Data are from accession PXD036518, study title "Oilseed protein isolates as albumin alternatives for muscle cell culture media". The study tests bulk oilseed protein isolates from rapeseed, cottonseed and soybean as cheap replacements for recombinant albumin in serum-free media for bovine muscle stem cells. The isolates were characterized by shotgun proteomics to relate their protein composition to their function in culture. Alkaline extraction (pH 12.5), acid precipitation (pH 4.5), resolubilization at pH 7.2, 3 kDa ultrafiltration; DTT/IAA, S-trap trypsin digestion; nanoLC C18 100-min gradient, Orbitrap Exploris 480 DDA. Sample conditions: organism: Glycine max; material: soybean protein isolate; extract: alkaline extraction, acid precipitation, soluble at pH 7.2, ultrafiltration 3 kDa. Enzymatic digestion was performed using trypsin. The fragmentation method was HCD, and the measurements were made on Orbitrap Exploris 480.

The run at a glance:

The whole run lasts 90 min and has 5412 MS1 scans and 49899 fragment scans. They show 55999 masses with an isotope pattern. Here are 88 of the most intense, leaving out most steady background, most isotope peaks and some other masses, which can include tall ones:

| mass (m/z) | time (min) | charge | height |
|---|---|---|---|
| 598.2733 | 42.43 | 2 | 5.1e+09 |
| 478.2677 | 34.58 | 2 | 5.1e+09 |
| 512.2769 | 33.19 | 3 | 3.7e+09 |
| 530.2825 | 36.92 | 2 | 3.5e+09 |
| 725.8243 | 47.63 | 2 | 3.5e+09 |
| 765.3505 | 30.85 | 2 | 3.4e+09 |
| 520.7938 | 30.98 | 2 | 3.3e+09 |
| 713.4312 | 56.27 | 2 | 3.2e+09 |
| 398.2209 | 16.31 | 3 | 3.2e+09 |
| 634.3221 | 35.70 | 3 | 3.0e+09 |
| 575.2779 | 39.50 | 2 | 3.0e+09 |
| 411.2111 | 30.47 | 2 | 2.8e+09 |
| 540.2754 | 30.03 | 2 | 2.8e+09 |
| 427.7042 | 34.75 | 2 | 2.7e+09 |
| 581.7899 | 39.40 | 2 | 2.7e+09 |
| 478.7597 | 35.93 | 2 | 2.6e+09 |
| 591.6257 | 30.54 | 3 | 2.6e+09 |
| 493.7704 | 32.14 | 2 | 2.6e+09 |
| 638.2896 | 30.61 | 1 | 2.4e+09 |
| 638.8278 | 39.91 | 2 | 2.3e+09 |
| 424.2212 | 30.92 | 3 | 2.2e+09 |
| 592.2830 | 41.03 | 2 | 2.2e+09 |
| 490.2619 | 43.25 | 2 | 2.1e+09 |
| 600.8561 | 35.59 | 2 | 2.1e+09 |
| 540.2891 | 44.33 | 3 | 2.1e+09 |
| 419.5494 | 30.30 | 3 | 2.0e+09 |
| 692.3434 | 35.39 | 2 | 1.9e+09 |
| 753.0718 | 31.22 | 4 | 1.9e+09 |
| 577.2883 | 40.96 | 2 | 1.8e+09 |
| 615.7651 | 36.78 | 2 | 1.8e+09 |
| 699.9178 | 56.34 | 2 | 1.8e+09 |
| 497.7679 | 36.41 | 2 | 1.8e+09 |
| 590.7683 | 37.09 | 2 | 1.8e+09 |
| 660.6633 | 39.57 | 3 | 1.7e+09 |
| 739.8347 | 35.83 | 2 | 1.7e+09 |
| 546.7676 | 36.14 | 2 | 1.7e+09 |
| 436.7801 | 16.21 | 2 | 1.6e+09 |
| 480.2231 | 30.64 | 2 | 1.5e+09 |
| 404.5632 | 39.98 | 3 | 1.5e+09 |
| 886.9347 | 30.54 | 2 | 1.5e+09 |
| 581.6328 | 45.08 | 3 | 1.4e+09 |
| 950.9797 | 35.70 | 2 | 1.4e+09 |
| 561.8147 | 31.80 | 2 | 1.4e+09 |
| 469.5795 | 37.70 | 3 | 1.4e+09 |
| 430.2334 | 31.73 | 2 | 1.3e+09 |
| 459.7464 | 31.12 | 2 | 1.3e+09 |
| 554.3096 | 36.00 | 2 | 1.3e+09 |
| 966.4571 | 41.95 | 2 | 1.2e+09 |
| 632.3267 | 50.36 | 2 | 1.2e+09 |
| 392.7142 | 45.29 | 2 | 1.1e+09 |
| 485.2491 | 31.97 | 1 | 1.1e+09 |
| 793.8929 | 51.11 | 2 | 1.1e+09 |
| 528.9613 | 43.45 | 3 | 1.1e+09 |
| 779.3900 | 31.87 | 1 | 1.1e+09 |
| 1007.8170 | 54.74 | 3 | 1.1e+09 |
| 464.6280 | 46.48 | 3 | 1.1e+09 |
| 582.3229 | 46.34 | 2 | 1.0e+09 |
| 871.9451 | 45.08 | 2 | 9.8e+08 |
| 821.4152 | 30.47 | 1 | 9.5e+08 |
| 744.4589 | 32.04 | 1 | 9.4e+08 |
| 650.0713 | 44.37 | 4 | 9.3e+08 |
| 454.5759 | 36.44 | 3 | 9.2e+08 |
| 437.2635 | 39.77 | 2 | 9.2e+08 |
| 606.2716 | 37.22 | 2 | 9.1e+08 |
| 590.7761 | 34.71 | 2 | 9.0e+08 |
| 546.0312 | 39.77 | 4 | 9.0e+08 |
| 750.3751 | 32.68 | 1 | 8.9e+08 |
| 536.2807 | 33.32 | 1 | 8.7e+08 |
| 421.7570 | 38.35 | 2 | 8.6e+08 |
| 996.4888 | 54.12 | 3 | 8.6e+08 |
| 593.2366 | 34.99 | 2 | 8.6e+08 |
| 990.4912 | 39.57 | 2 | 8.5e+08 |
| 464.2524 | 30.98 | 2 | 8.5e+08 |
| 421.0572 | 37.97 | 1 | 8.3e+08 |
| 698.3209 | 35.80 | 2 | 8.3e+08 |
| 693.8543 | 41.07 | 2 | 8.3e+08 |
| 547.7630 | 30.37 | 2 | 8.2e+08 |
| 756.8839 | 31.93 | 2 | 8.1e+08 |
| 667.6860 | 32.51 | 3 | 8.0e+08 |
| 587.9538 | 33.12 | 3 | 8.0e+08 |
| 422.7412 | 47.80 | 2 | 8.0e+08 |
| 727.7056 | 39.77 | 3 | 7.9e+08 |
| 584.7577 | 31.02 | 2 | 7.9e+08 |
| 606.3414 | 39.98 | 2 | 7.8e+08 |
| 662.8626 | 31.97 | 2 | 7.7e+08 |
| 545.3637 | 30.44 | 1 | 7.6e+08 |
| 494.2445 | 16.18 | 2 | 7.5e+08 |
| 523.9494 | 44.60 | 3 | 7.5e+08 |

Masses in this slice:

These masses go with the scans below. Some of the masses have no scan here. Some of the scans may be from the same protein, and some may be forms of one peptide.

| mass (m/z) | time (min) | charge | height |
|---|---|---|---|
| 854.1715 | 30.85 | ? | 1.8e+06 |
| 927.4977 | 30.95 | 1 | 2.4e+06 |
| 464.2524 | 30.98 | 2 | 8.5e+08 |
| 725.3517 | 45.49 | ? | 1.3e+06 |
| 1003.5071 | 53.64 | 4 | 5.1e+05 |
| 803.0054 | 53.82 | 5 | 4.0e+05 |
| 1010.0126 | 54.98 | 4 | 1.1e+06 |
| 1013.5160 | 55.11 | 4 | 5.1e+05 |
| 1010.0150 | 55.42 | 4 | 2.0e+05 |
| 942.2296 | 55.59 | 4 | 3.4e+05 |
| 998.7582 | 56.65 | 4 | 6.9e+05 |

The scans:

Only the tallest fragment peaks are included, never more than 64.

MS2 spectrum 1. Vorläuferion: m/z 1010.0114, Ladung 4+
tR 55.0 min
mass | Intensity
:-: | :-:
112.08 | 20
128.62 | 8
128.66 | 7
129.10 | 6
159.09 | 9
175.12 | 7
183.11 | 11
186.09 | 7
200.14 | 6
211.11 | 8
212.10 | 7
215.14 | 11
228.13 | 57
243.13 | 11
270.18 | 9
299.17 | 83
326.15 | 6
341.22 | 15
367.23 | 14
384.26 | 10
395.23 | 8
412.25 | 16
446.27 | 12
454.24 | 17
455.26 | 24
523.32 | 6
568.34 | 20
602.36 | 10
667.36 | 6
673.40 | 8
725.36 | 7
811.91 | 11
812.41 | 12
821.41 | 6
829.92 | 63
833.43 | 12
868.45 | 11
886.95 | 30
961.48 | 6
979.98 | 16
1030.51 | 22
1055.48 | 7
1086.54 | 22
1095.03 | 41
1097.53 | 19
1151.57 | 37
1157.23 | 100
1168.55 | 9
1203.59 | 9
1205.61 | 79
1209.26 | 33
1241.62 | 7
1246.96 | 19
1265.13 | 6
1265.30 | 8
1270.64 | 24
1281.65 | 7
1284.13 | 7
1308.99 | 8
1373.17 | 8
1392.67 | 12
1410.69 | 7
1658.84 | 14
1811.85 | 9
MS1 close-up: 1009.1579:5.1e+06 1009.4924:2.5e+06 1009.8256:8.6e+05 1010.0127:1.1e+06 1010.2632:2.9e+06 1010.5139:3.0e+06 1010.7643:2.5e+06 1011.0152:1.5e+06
Peak assignments: 175.12 [y1], 446.27 [y4], 602.36 [y6], 673.40 [y7], 833.43 [y8], 961.48 [y9], 1205.61 [y11], 667.36 [y12 2+], 1658.84 [y15], 829.92 [y15 2+], 886.95 [y16 2+], 979.98 [y17 2+], 1030.51 [y18 2+], 1095.03 [y19 2+], 1151.57 [y20 2+], 1265.13 [y23 2+], 1373.17 [y25 2+], 1086.54 [y29 3+], 1157.23 [y31 3+], 1209.26 [y32 3+], 1246.96 [y33 3+], 1270.64 [y34 3+], 228.13 [b2], 299.17 [b3], 412.25 [b4], 568.34 [b5], 811.91 [b15 2+], 868.45 [b16 2+], 821.41 [y15-NH3 2+], 211.11 [b2-NH3], 395.23 [b4-NH3], 200.14 [a2], 384.26 [a4], 186.09 [int(NA)], 212.10 [int(NP)], 215.14 [int(IE-CO)], 243.13 [int(IE)], 270.18 [int(LK[+27.9949])], 326.15 [int(NPN)], 341.22 [int(ALK[+27.9949])], 367.23 [int(LK[+27.9949]P)], 454.24 [int(PNNK)], 455.26 [int(NALK[+27.9949])], 725.36 [int(PDNRIE)], 159.09 [immonium W], 812.41 [b15 2+ 13C]
Candidate: LNALK[+27.9949]PDNRIESEGGLIETWNPNNKPFQC[+57.0215]AGVALSR
ID confidence: high, 90%
Protein: Glycinin G1 (GY1, P04776)

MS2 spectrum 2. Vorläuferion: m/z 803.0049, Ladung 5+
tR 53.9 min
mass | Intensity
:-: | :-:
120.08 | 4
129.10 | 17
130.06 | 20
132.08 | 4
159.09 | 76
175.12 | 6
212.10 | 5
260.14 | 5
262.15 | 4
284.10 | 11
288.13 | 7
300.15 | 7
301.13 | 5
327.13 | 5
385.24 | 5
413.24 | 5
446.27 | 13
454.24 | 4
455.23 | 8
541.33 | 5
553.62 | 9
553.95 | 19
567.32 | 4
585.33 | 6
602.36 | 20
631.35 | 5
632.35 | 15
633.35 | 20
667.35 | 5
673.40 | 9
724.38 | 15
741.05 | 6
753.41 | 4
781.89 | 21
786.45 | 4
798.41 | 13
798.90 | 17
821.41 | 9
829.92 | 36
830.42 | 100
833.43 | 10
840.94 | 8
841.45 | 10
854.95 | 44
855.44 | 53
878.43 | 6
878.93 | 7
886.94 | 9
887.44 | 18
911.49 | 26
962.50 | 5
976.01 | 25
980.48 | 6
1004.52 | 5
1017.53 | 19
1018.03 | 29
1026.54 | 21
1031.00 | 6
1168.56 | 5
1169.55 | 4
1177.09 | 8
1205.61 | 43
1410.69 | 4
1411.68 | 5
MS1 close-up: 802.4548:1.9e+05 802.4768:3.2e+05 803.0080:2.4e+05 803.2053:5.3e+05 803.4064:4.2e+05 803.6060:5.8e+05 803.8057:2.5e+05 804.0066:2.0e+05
Relative to scan 1, this peptide measures about 26.03 Da lighter. The peaks in common include scan 1's y1, y4, y6, y7, y8, y11 and y12 2+.
Peak assignments: 175.12 [y1], 262.15 [y2], 446.27 [y4], 602.36 [y6], 673.40 [y7], 833.43 [y8], 1205.61 [y11], 667.35 [y12 2+], 724.38 [y13 2+], 781.89 [y14 2+], 830.42 [y15 2+], 553.95 [y15 3+], 887.44 [y16 2+], 980.48 [y17 2+], 1031.00 [y18 2+], 300.15 [b3], 413.24 [b4], 541.33 [b5], 753.41 [b7], 798.41 [b15 2+], 854.95 [b16 2+], 911.49 [b17 2+], 976.01 [b18 2+], 1026.54 [b19 2+], 585.33 [y6-NH3], 821.41 [y15-H2O 2+], 878.43 [y16-H2O 2+], 878.93 [y16-NH3 2+], 1018.03 [b19-NH3 2+], 385.24 [a4], 212.10 [int(NP)], 260.14 [int(TW-CO)], 288.13 [int(TW)], 301.13 [int(WN)], 327.13 [int(PDN)], 455.23 [int(KPDN)], 120.08 [immonium F], 159.09 [immonium W], 798.90 [b15 2+ 13C], 855.44 [b16 2+ 13C]
Candidate: LN[+0.9840]ALKPDNRIESEGGLIETWNPN[+0.9840]NKPFQC[+57.0215]AGVALSR
ID confidence: low, 60%
Other candidates: LN[+0.9840]ALKPDNRIESEGGLIETWN[+0.9840]PNNKPFQC[+57.0215]AGVALSR - very low, 30%; LN[+0.9840]ALKPDNRIESEGGLIETWNPNN[+0.9840]KPFQC[+57.0215]AGVALSR - very low, 5%
The fragments leave the site open.
Protein: Glycinin G1 (GY1, P04776)

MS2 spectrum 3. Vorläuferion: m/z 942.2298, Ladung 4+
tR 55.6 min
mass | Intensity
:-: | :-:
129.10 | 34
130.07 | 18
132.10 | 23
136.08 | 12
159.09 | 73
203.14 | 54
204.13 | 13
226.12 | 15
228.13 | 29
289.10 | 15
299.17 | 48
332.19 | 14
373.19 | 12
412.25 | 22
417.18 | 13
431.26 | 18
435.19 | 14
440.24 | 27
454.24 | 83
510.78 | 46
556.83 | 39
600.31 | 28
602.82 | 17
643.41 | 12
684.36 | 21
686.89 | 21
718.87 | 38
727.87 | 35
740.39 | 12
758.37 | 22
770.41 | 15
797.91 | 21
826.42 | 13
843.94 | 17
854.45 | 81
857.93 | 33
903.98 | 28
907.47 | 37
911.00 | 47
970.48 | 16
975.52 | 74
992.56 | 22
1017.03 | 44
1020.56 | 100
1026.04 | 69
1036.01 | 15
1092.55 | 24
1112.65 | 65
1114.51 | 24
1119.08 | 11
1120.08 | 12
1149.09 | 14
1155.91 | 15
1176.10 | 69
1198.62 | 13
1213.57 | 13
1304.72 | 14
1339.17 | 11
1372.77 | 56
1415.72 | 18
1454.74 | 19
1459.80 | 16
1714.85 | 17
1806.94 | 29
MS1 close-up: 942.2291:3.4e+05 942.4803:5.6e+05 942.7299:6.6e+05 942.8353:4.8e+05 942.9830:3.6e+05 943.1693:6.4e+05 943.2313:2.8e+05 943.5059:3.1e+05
Compared with scan 1, the neutral mass is about 271.13 Da lighter. Recurring here: that scan's b2, b3 and b4.
Peak assignments: 132.10 [y1], 203.14 [y2], 1415.72 [y13], 228.13 [b2], 299.17 [b3], 412.25 [b4], 797.91 [b15 2+], 854.45 [b16 2+], 911.00 [b17 2+], 975.52 [b18 2+], 1026.04 [b19 2+], 684.36 [b19 3+], 1119.08 [b20 2+], 1176.10 [b21 2+], 1017.03 [b19-H2O 2+], 289.10 [int(C[+57.0215]AG)], 373.19 [int(PFQ)], 417.18 [int(ETW)], 454.24 [int(PNNK)], 159.09 [immonium W]
Candidate: LNALKPDNRIESEGGLIETWNPNNKPFQC[+57.0215]AGVAL
ID confidence: high, 90%
Protein: Glycinin G1 (GY1, P04776)

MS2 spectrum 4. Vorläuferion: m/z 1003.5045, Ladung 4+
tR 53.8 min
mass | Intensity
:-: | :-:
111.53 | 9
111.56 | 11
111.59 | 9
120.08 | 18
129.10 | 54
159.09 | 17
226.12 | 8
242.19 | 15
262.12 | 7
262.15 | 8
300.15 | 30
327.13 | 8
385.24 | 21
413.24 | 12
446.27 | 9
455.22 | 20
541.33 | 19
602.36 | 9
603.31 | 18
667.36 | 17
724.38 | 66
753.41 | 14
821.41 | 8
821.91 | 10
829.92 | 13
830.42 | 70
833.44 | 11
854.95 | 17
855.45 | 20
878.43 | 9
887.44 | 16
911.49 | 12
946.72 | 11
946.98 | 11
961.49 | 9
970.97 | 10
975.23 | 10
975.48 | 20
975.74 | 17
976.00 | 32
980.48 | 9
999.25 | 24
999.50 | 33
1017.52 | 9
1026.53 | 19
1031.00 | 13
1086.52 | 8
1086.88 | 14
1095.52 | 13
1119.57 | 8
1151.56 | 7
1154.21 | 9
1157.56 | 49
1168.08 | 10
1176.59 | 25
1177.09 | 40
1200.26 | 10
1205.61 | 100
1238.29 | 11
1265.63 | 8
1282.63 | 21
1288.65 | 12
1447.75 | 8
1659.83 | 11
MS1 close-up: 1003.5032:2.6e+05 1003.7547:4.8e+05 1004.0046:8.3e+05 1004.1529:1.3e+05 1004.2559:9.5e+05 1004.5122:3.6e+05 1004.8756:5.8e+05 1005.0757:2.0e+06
Relative to scan 1, this peptide measures about 26.03 Da lighter. The peaks in common include that scan's y4, y6, y9, y11 and y12 2+.
Peak assignments: 262.15 [y2], 446.27 [y4], 602.36 [y6], 961.49 [y9], 1205.61 [y11], 603.31 [y11 2+], 667.36 [y12 2+], 1447.75 [y13], 724.38 [y13 2+], 1659.83 [y15], 830.42 [y15 2+], 887.44 [y16 2+], 980.48 [y17 2+], 1031.00 [y18 2+], 1095.52 [y19 2+], 1265.63 [y23 2+], 1157.56 [y31 3+], 1200.26 [y32 3+], 975.23 [y35 4+], 300.15 [b3], 413.24 [b4], 541.33 [b5], 753.41 [b7], 854.95 [b16 2+], 911.49 [b17 2+], 1026.53 [b19 2+], 1119.57 [b20 2+], 1176.59 [b21 2+], 1282.63 [b23 2+], 821.41 [y15-H2O 2+], 821.91 [y15-NH3 2+], 878.43 [y16-H2O 2+], 1086.52 [y19-H2O 2+], 1168.08 [b21-NH3 2+], 385.24 [a4], 999.25 [parent-NH3 4+], 242.19 [int(LK)], 327.13 [int(PDN)], 455.22 [int(KPDN)], 120.08 [immonium F], 159.09 [immonium W], 855.45 [b16 2+ 13C], 975.48 [y35 4+ 13C], 975.74 [y35 4+ 13C2], 999.50 [parent-NH3 4+ 13C], 1177.09 [b21 2+ 13C]
Candidate: LN[+0.9840]ALKPDNRIESEGGLIETWNPN[+0.9840]NKPFQC[+57.0215]AGVALSR
ID confidence: high, 95%
Protein: Glycinin G1 (GY1, P04776)

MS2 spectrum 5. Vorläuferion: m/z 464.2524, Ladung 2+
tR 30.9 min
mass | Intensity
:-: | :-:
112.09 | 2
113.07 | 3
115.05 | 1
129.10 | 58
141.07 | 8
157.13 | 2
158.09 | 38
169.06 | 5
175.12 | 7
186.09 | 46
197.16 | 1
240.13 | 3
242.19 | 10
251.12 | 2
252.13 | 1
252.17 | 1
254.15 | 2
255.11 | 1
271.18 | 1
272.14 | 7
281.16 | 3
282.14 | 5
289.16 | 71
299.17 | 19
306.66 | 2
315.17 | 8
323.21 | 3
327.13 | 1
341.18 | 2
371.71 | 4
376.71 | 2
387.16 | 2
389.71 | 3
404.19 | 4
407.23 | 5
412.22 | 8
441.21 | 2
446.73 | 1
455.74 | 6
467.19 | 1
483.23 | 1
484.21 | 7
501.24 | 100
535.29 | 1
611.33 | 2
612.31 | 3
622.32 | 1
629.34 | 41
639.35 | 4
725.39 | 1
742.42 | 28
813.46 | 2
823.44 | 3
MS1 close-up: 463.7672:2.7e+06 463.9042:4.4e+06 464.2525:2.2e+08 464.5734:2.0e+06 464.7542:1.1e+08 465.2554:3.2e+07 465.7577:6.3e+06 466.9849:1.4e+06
Peak assignments: 175.12 [y1], 289.16 [y2], 404.19 [y3], 501.24 [y4], 251.12 [y4 2+], 629.34 [y5], 315.17 [y5 2+], 742.42 [y6], 371.71 [y6 2+], 813.46 [y7], 407.23 [y7 2+], 186.09 [b2], 299.17 [b3], 639.35 [b6], 272.14 [y2-NH3], 387.16 [y3-NH3], 483.23 [y4-H2O], 484.21 [y4-NH3], 611.33 [y5-H2O], 612.31 [y5-NH3], 306.66 [y5-NH3 2+], 725.39 [y6-NH3], 169.06 [b2-NH3], 281.16 [b3-H2O], 282.14 [b3-NH3], 254.15 [b5-NH3 2+], 622.32 [b6-NH3], 158.09 [a2], 271.18 [a3], 455.74 [parent-NH3 2+], 242.19 [int(LK)], 327.13 [int(PDN)], 341.18 [int(KPD)], 112.09 [immonium R-NH3]
Candidate: NALKPDNR
ID confidence: very high, 99%
Protein: Glycinin G1 (GY1, P04776) (or a close relative)

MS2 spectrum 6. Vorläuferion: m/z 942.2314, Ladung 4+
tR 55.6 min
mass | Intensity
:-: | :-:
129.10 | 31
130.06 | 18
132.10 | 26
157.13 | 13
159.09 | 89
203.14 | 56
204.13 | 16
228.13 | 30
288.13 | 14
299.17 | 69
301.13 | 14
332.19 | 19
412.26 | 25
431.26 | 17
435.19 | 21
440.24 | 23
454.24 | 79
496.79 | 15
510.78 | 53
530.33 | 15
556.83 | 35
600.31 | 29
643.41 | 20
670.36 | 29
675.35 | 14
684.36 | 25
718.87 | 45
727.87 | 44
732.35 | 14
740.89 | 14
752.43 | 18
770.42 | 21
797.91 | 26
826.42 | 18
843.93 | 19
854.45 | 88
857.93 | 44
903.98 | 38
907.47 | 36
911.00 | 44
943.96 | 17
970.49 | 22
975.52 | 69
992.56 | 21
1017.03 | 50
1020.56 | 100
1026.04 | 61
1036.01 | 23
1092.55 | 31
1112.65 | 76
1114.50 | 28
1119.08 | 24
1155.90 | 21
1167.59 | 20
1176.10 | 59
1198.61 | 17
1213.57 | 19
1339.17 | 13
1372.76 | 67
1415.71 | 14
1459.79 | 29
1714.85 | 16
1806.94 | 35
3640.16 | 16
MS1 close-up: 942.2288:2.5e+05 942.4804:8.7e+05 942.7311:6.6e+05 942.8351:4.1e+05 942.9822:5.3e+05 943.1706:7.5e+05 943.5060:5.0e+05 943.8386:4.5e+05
Same precursor as scan 3 and at about the same time. Recurring here: that scan's b18 2+, b19 2+, b19 3+, b20 2+, b21 2+, y1, y2 and y13.
Peak assignments: 132.10 [y1], 203.14 [y2], 1415.71 [y13], 228.13 [b2], 299.17 [b3], 412.26 [b4], 752.43 [b7], 740.89 [b13 2+], 797.91 [b15 2+], 854.45 [b16 2+], 911.00 [b17 2+], 975.52 [b18 2+], 1026.04 [b19 2+], 684.36 [b19 3+], 1119.08 [b20 2+], 1176.10 [b21 2+], 1017.03 [b19-H2O 2+], 1167.59 [b21-NH3 2+], 454.24 [int(PNNK)], 159.09 [immonium W]
Candidate: LNALKPDNRIESEGGLIETWNPNNKPFQC[+57.0215]AGVAL
ID confidence: high, 90%
Protein: Glycinin G1 (GY1, P04776)

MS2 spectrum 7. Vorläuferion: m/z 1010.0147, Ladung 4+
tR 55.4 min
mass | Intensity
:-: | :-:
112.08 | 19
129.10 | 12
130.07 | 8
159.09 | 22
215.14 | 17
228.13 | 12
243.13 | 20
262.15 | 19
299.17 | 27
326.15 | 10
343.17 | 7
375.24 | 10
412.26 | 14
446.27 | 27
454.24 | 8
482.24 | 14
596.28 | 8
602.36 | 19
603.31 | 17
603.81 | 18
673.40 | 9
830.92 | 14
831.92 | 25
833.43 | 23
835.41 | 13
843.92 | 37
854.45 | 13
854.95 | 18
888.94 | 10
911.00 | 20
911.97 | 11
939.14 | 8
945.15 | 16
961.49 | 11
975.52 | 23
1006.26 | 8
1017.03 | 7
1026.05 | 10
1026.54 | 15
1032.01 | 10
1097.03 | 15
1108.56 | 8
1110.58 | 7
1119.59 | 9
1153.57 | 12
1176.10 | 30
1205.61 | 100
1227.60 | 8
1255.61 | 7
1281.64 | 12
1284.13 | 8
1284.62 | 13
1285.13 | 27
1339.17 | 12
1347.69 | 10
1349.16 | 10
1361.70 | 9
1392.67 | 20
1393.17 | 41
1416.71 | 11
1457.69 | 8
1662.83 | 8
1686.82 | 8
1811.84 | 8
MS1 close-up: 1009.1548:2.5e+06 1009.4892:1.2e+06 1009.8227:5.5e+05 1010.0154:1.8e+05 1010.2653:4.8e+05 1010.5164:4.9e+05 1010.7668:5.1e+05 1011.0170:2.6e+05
Same precursor as scan 1 and at about the same time. A modification may sit on another residue here, which would move the fragments between the two sites. The peaks in common include scan 1's b3, b4, y4, y6, y7, y8, y9 and y11.
Peak assignments: 262.15 [y2], 375.24 [y3], 446.27 [y4], 602.36 [y6], 673.40 [y7], 833.43 [y8], 961.49 [y9], 1108.56 [y10], 1205.61 [y11], 603.31 [y11 2+], 1361.70 [y12], 1686.82 [y15], 843.92 [y15 2+], 228.13 [b2], 299.17 [b3], 412.26 [b4], 854.45 [b16 2+], 911.00 [b17 2+], 975.52 [b18 2+], 1026.05 [b19 2+], 1176.10 [b21 2+], 1281.64 [b23 2+], 1416.71 [b25 2+], 835.41 [y15-NH3 2+], 1017.03 [b19-H2O 2+], 1110.58 [b20-NH3 2+], 215.14 [int(IE-CO)], 243.13 [int(IE)], 326.15 [int(NPN)], 482.24 [int(PNNK[+27.9949])], 159.09 [immonium W], 603.81 [y11 2+ 13C], 854.95 [b16 2+ 13C], 1026.54 [b19 2+ 13C]
Candidate: LNALKPDNRIESEGGLIETWNPNNK[+27.9949]PFQC[+57.0215]AGVALSR
ID confidence: high, 90%
Protein: Glycinin G1 (GY1, P04776)

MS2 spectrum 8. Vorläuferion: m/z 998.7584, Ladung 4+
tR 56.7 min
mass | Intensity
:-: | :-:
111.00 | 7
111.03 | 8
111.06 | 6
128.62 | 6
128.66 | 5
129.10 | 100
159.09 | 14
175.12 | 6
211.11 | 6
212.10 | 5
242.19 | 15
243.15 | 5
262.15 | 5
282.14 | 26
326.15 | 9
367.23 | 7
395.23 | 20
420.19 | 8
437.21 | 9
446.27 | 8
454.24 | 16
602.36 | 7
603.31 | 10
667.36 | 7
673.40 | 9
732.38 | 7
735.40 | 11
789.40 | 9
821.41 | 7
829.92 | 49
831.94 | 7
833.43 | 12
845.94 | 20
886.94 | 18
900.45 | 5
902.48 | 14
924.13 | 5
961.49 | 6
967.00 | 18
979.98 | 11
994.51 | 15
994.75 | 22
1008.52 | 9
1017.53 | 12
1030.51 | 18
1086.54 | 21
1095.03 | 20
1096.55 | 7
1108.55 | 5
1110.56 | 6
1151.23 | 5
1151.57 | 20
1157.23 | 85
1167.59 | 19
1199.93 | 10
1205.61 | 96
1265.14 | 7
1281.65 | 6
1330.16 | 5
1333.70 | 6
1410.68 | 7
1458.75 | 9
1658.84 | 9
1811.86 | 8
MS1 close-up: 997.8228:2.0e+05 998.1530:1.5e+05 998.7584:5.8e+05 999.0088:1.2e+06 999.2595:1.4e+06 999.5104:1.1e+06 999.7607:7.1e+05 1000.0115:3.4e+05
Relative to scan 4, the neutral mass is about 18.98 Da lighter. The peaks in common include that scan's y2, y4, y6, y9, y11, y11 2+ and y12 2+.
Peak assignments: 175.12 [y1], 262.15 [y2], 446.27 [y4], 602.36 [y6], 673.40 [y7], 833.43 [y8], 961.49 [y9], 1108.55 [y10], 1205.61 [y11], 603.31 [y11 2+], 1333.70 [y12], 667.36 [y12 2+], 1658.84 [y15], 829.92 [y15 2+], 886.94 [y16 2+], 979.98 [y17 2+], 1030.51 [y18 2+], 1095.03 [y19 2+], 1151.57 [y20 2+], 1265.14 [y23 2+], 1086.54 [y29 3+], 1157.23 [y31 3+], 1199.93 [y32 3+], 211.11 [b2], 282.14 [b3], 395.23 [b4], 735.40 [b7], 732.38 [b13 2+], 789.40 [b15 2+], 845.94 [b16 2+], 902.48 [b17 2+], 967.00 [b18 2+], 1017.53 [b19 2+], 1110.56 [b20 2+], 1167.59 [b21 2+], 1330.16 [b24 2+], 821.41 [y15-NH3 2+], 1008.52 [b19-H2O 2+], 367.23 [a4], 994.51 [parent-NH3 4+], 212.10 [int(NP)], 242.19 [int(LK)], 243.15 [int(NK)], 326.15 [int(NPN)], 454.24 [int(PNNK)], 159.09 [immonium W], 994.75 [parent-NH3 4+ 13C]
Candidate: LN[-17.0265]ALKPDNRIESEGGLIETWNPNNKPFQC[+57.0215]AGVALSR
ID confidence: moderate, 70%
Other candidates: other - very low, 30%
Protein: Glycinin G1 (GY1, P04776), if the peptide is right

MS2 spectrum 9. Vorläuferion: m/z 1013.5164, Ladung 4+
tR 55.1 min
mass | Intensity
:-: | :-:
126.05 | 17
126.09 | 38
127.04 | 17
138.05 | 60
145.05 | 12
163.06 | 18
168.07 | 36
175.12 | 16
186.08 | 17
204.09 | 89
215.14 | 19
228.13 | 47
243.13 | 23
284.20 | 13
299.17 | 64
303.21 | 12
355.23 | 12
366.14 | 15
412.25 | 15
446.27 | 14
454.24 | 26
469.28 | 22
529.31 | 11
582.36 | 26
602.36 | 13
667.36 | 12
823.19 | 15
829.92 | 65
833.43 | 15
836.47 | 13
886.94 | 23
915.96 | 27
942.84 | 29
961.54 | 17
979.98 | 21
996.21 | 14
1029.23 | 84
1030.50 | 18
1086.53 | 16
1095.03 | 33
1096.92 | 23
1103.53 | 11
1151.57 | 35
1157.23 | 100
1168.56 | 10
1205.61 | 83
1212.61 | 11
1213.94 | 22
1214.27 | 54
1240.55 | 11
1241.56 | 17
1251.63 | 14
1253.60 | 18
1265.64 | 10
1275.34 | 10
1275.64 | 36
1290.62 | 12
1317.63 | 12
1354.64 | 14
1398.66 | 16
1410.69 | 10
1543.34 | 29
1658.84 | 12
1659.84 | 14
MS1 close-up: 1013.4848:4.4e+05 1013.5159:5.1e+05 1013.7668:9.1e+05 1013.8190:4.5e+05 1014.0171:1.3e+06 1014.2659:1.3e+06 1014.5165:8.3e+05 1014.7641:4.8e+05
Peak assignments: 175.12 [y1], 446.27 [y4], 602.36 [y6], 833.43 [y8], 1205.61 [y11], 667.36 [y12 2+], 1658.84 [y15], 829.92 [y15 2+], 886.94 [y16 2+], 979.98 [y17 2+], 1030.50 [y18 2+], 1095.03 [y19 2+], 1151.57 [y20 2+], 1086.53 [y29 3+], 1157.23 [y31 3+], 1213.94 [y32 3+], 1251.63 [y33 3+], 228.13 [b2], 299.17 [b3], 412.25 [b4], 582.36 [b5], 215.14 [int(IE-CO)], 243.13 [int(IE)], 284.20 [int(LK[+42.0106])], 355.23 [int(ALK[+42.0106])], 454.24 [int(PNNK)], 469.28 [int(NALK[+42.0106])], 126.09 [immonium K(ac)-NH3], 1214.27 [y32 3+ 13C], 1659.84 [y15 13C]
Candidate: LNALK[+42.0106]PDNRIESEGGLIETWNPNNKPFQC[+57.0215]AGVALSR
ID confidence: low, 40%
Other candidates: other - low, 60%
Protein: Glycinin G1 (GY1, P04776), if the peptide is right

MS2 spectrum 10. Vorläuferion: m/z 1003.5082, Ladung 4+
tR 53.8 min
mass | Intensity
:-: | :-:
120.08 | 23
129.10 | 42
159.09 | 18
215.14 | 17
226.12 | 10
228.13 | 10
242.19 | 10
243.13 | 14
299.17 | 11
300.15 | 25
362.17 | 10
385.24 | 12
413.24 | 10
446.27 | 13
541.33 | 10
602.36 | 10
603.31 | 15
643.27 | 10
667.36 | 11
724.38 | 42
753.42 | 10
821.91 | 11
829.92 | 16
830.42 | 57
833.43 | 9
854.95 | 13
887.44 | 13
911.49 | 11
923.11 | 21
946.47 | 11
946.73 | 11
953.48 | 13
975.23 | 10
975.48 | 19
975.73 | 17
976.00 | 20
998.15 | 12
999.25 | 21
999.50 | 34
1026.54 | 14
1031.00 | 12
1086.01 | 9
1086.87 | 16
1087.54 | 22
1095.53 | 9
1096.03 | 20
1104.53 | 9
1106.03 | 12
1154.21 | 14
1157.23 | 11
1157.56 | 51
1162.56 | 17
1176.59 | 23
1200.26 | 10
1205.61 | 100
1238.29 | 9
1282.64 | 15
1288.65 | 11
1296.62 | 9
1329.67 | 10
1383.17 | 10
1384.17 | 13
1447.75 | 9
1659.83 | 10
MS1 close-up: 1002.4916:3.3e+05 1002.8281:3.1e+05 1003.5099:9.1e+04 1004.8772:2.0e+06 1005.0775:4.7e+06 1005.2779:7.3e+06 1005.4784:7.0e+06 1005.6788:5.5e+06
Same precursor as scan 4 and at about the same time. Recurring here: scan 4's y15, y15 2+, y16 2+, y18 2+, y19 2+, y31 3+, y32 3+ and y35 4+.
Peak assignments: 446.27 [y4], 602.36 [y6], 833.43 [y8], 1205.61 [y11], 603.31 [y11 2+], 667.36 [y12 2+], 1447.75 [y13], 724.38 [y13 2+], 1659.83 [y15], 830.42 [y15 2+], 887.44 [y16 2+], 1031.00 [y18 2+], 1095.53 [y19 2+], 1086.87 [y29 3+], 1157.56 [y31 3+], 1200.26 [y32 3+], 946.47 [y34 4+], 975.23 [y35 4+], 300.15 [b3], 413.24 [b4], 541.33 [b5], 753.42 [b7], 854.95 [b16 2+], 911.49 [b17 2+], 976.00 [b18 2+], 1026.54 [b19 2+], 1176.59 [b21 2+], 1282.64 [b23 2+], 821.91 [y15-NH3 2+], 385.24 [a4], 999.25 [parent-NH3 4+], 215.14 [int(IE-CO)], 228.13 [int(GGL)], 242.19 [int(LK)], 243.13 [int(IE)], 299.17 [int(AGVA)], 120.08 [immonium F], 159.09 [immonium W], 946.73 [y34 4+ 13C], 975.48 [y35 4+ 13C], 975.73 [y35 4+ 13C2], 999.50 [parent-NH3 4+ 13C], 1096.03 [y19 2+ 13C]
Candidate: LN[+0.9840]ALKPDNRIESEGGLIETWNPN[+0.9840]NKPFQC[+57.0215]AGVALSR
ID confidence: moderate, 65%
Other candidates: other - very low, 35%
Protein: Glycinin G1 (GY1, P04776), if the peptide is right

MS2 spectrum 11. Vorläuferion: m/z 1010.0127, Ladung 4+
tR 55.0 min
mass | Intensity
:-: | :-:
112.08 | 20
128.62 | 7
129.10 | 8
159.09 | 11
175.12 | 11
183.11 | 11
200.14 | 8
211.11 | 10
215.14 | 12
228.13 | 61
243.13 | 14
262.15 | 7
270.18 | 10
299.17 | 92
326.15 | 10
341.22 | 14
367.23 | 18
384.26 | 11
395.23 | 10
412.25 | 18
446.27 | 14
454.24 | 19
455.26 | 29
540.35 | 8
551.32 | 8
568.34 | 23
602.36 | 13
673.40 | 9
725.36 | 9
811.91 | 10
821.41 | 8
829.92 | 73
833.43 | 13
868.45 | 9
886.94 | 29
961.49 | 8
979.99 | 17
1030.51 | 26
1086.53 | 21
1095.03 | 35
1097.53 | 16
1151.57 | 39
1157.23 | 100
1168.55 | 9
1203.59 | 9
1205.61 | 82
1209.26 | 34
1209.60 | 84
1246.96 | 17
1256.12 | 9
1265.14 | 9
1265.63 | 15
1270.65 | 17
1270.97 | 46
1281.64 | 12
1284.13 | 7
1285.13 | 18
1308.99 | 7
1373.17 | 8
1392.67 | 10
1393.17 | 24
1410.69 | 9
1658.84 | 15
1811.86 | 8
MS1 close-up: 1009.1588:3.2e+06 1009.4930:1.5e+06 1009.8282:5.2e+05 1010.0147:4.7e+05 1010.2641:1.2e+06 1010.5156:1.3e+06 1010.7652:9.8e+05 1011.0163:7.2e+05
Same precursor as scan 1 and at about the same time. The peaks in common include scan 1's y20 2+, y23 2+, y25 2+, y29 3+, y31 3+, y32 3+, y33 3+ and y34 3+.
Peak assignments: 175.12 [y1], 262.15 [y2], 446.27 [y4], 602.36 [y6], 673.40 [y7], 833.43 [y8], 961.49 [y9], 1205.61 [y11], 1658.84 [y15], 829.92 [y15 2+], 886.94 [y16 2+], 979.99 [y17 2+], 1030.51 [y18 2+], 1095.03 [y19 2+], 1151.57 [y20 2+], 1265.14 [y23 2+], 1373.17 [y25 2+], 1086.53 [y29 3+], 1157.23 [y31 3+], 1209.26 [y32 3+], 1246.96 [y33 3+], 1270.65 [y34 3+], 228.13 [b2], 299.17 [b3], 412.25 [b4], 568.34 [b5], 811.91 [b15 2+], 868.45 [b16 2+], 821.41 [y15-NH3 2+], 1256.12 [y23-H2O 2+], 211.11 [b2-NH3], 395.23 [b4-NH3], 551.32 [b5-NH3], 200.14 [a2], 384.26 [a4], 540.35 [a5], 215.14 [int(IE-CO)], 243.13 [int(IE)], 270.18 [int(LK[+27.9949])], 326.15 [int(NPN)], 341.22 [int(ALK[+27.9949])], 367.23 [int(LK[+27.9949]P)], 454.24 [int(PNNK)], 455.26 [int(NALK[+27.9949])], 725.36 [int(PDNRIE)], 159.09 [immonium W], 1209.60 [y32 3+ 13C], 1265.63 [y23 2+ 13C], 1270.97 [y34 3+ 13C]
Candidate: LNALK[+27.9949]PDNRIESEGGLIETWNPNNKPFQC[+57.0215]AGVALSR
ID confidence: high, 90%
Protein: Glycinin G1 (GY1, P04776)

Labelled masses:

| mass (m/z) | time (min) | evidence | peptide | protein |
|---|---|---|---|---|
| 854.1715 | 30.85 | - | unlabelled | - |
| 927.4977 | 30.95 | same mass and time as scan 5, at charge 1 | NALKPDNR | GY1 (or a close relative) |
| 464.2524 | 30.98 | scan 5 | NALKPDNR | GY1 (or a close relative) |
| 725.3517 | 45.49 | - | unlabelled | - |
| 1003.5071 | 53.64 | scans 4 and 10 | LN[+0.9840]ALKPDNRIESEGGLIETWNPN[+0.9840]NKPFQC[+57.0215]AGVALSR | GY1 |
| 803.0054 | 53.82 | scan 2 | LN[+0.9840]ALKPDNRIESEGGLIETWNPN[+0.9840]NKPFQC[+57.0215]AGVALSR (site uncertain) | GY1 |
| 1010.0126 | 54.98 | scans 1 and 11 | LNALK[+27.9949]PDNRIESEGGLIETWNPNNKPFQC[+57.0215]AGVALSR | GY1 |
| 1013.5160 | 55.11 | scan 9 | LNALK[+42.0106]PDNRIESEGGLIETWNPNNKPFQC[+57.0215]AGVALSR (only a guess) | GY1, if the peptide is right |
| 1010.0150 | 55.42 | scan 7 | LNALKPDNRIESEGGLIETWNPNNK[+27.9949]PFQC[+57.0215]AGVALSR | GY1 |
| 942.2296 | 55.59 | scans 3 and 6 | LNALKPDNRIESEGGLIETWNPNNKPFQC[+57.0215]AGVAL | GY1 |
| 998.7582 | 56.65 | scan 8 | LN[-17.0265]ALKPDNRIESEGGLIETWNPNNKPFQC[+57.0215]AGVALSR (uncertain) | GY1, if the peptide is right |

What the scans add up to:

- Scans 1, 2, 3, 4, 5, 6, 7 and 11: 3 peptides of Glycinin G1 (GY1, P04776). These scans cover residues 36-71 of its 495 residues. 1 of the peptides could also come from a close relative. Scans 8, 9 and 10 may belong here too.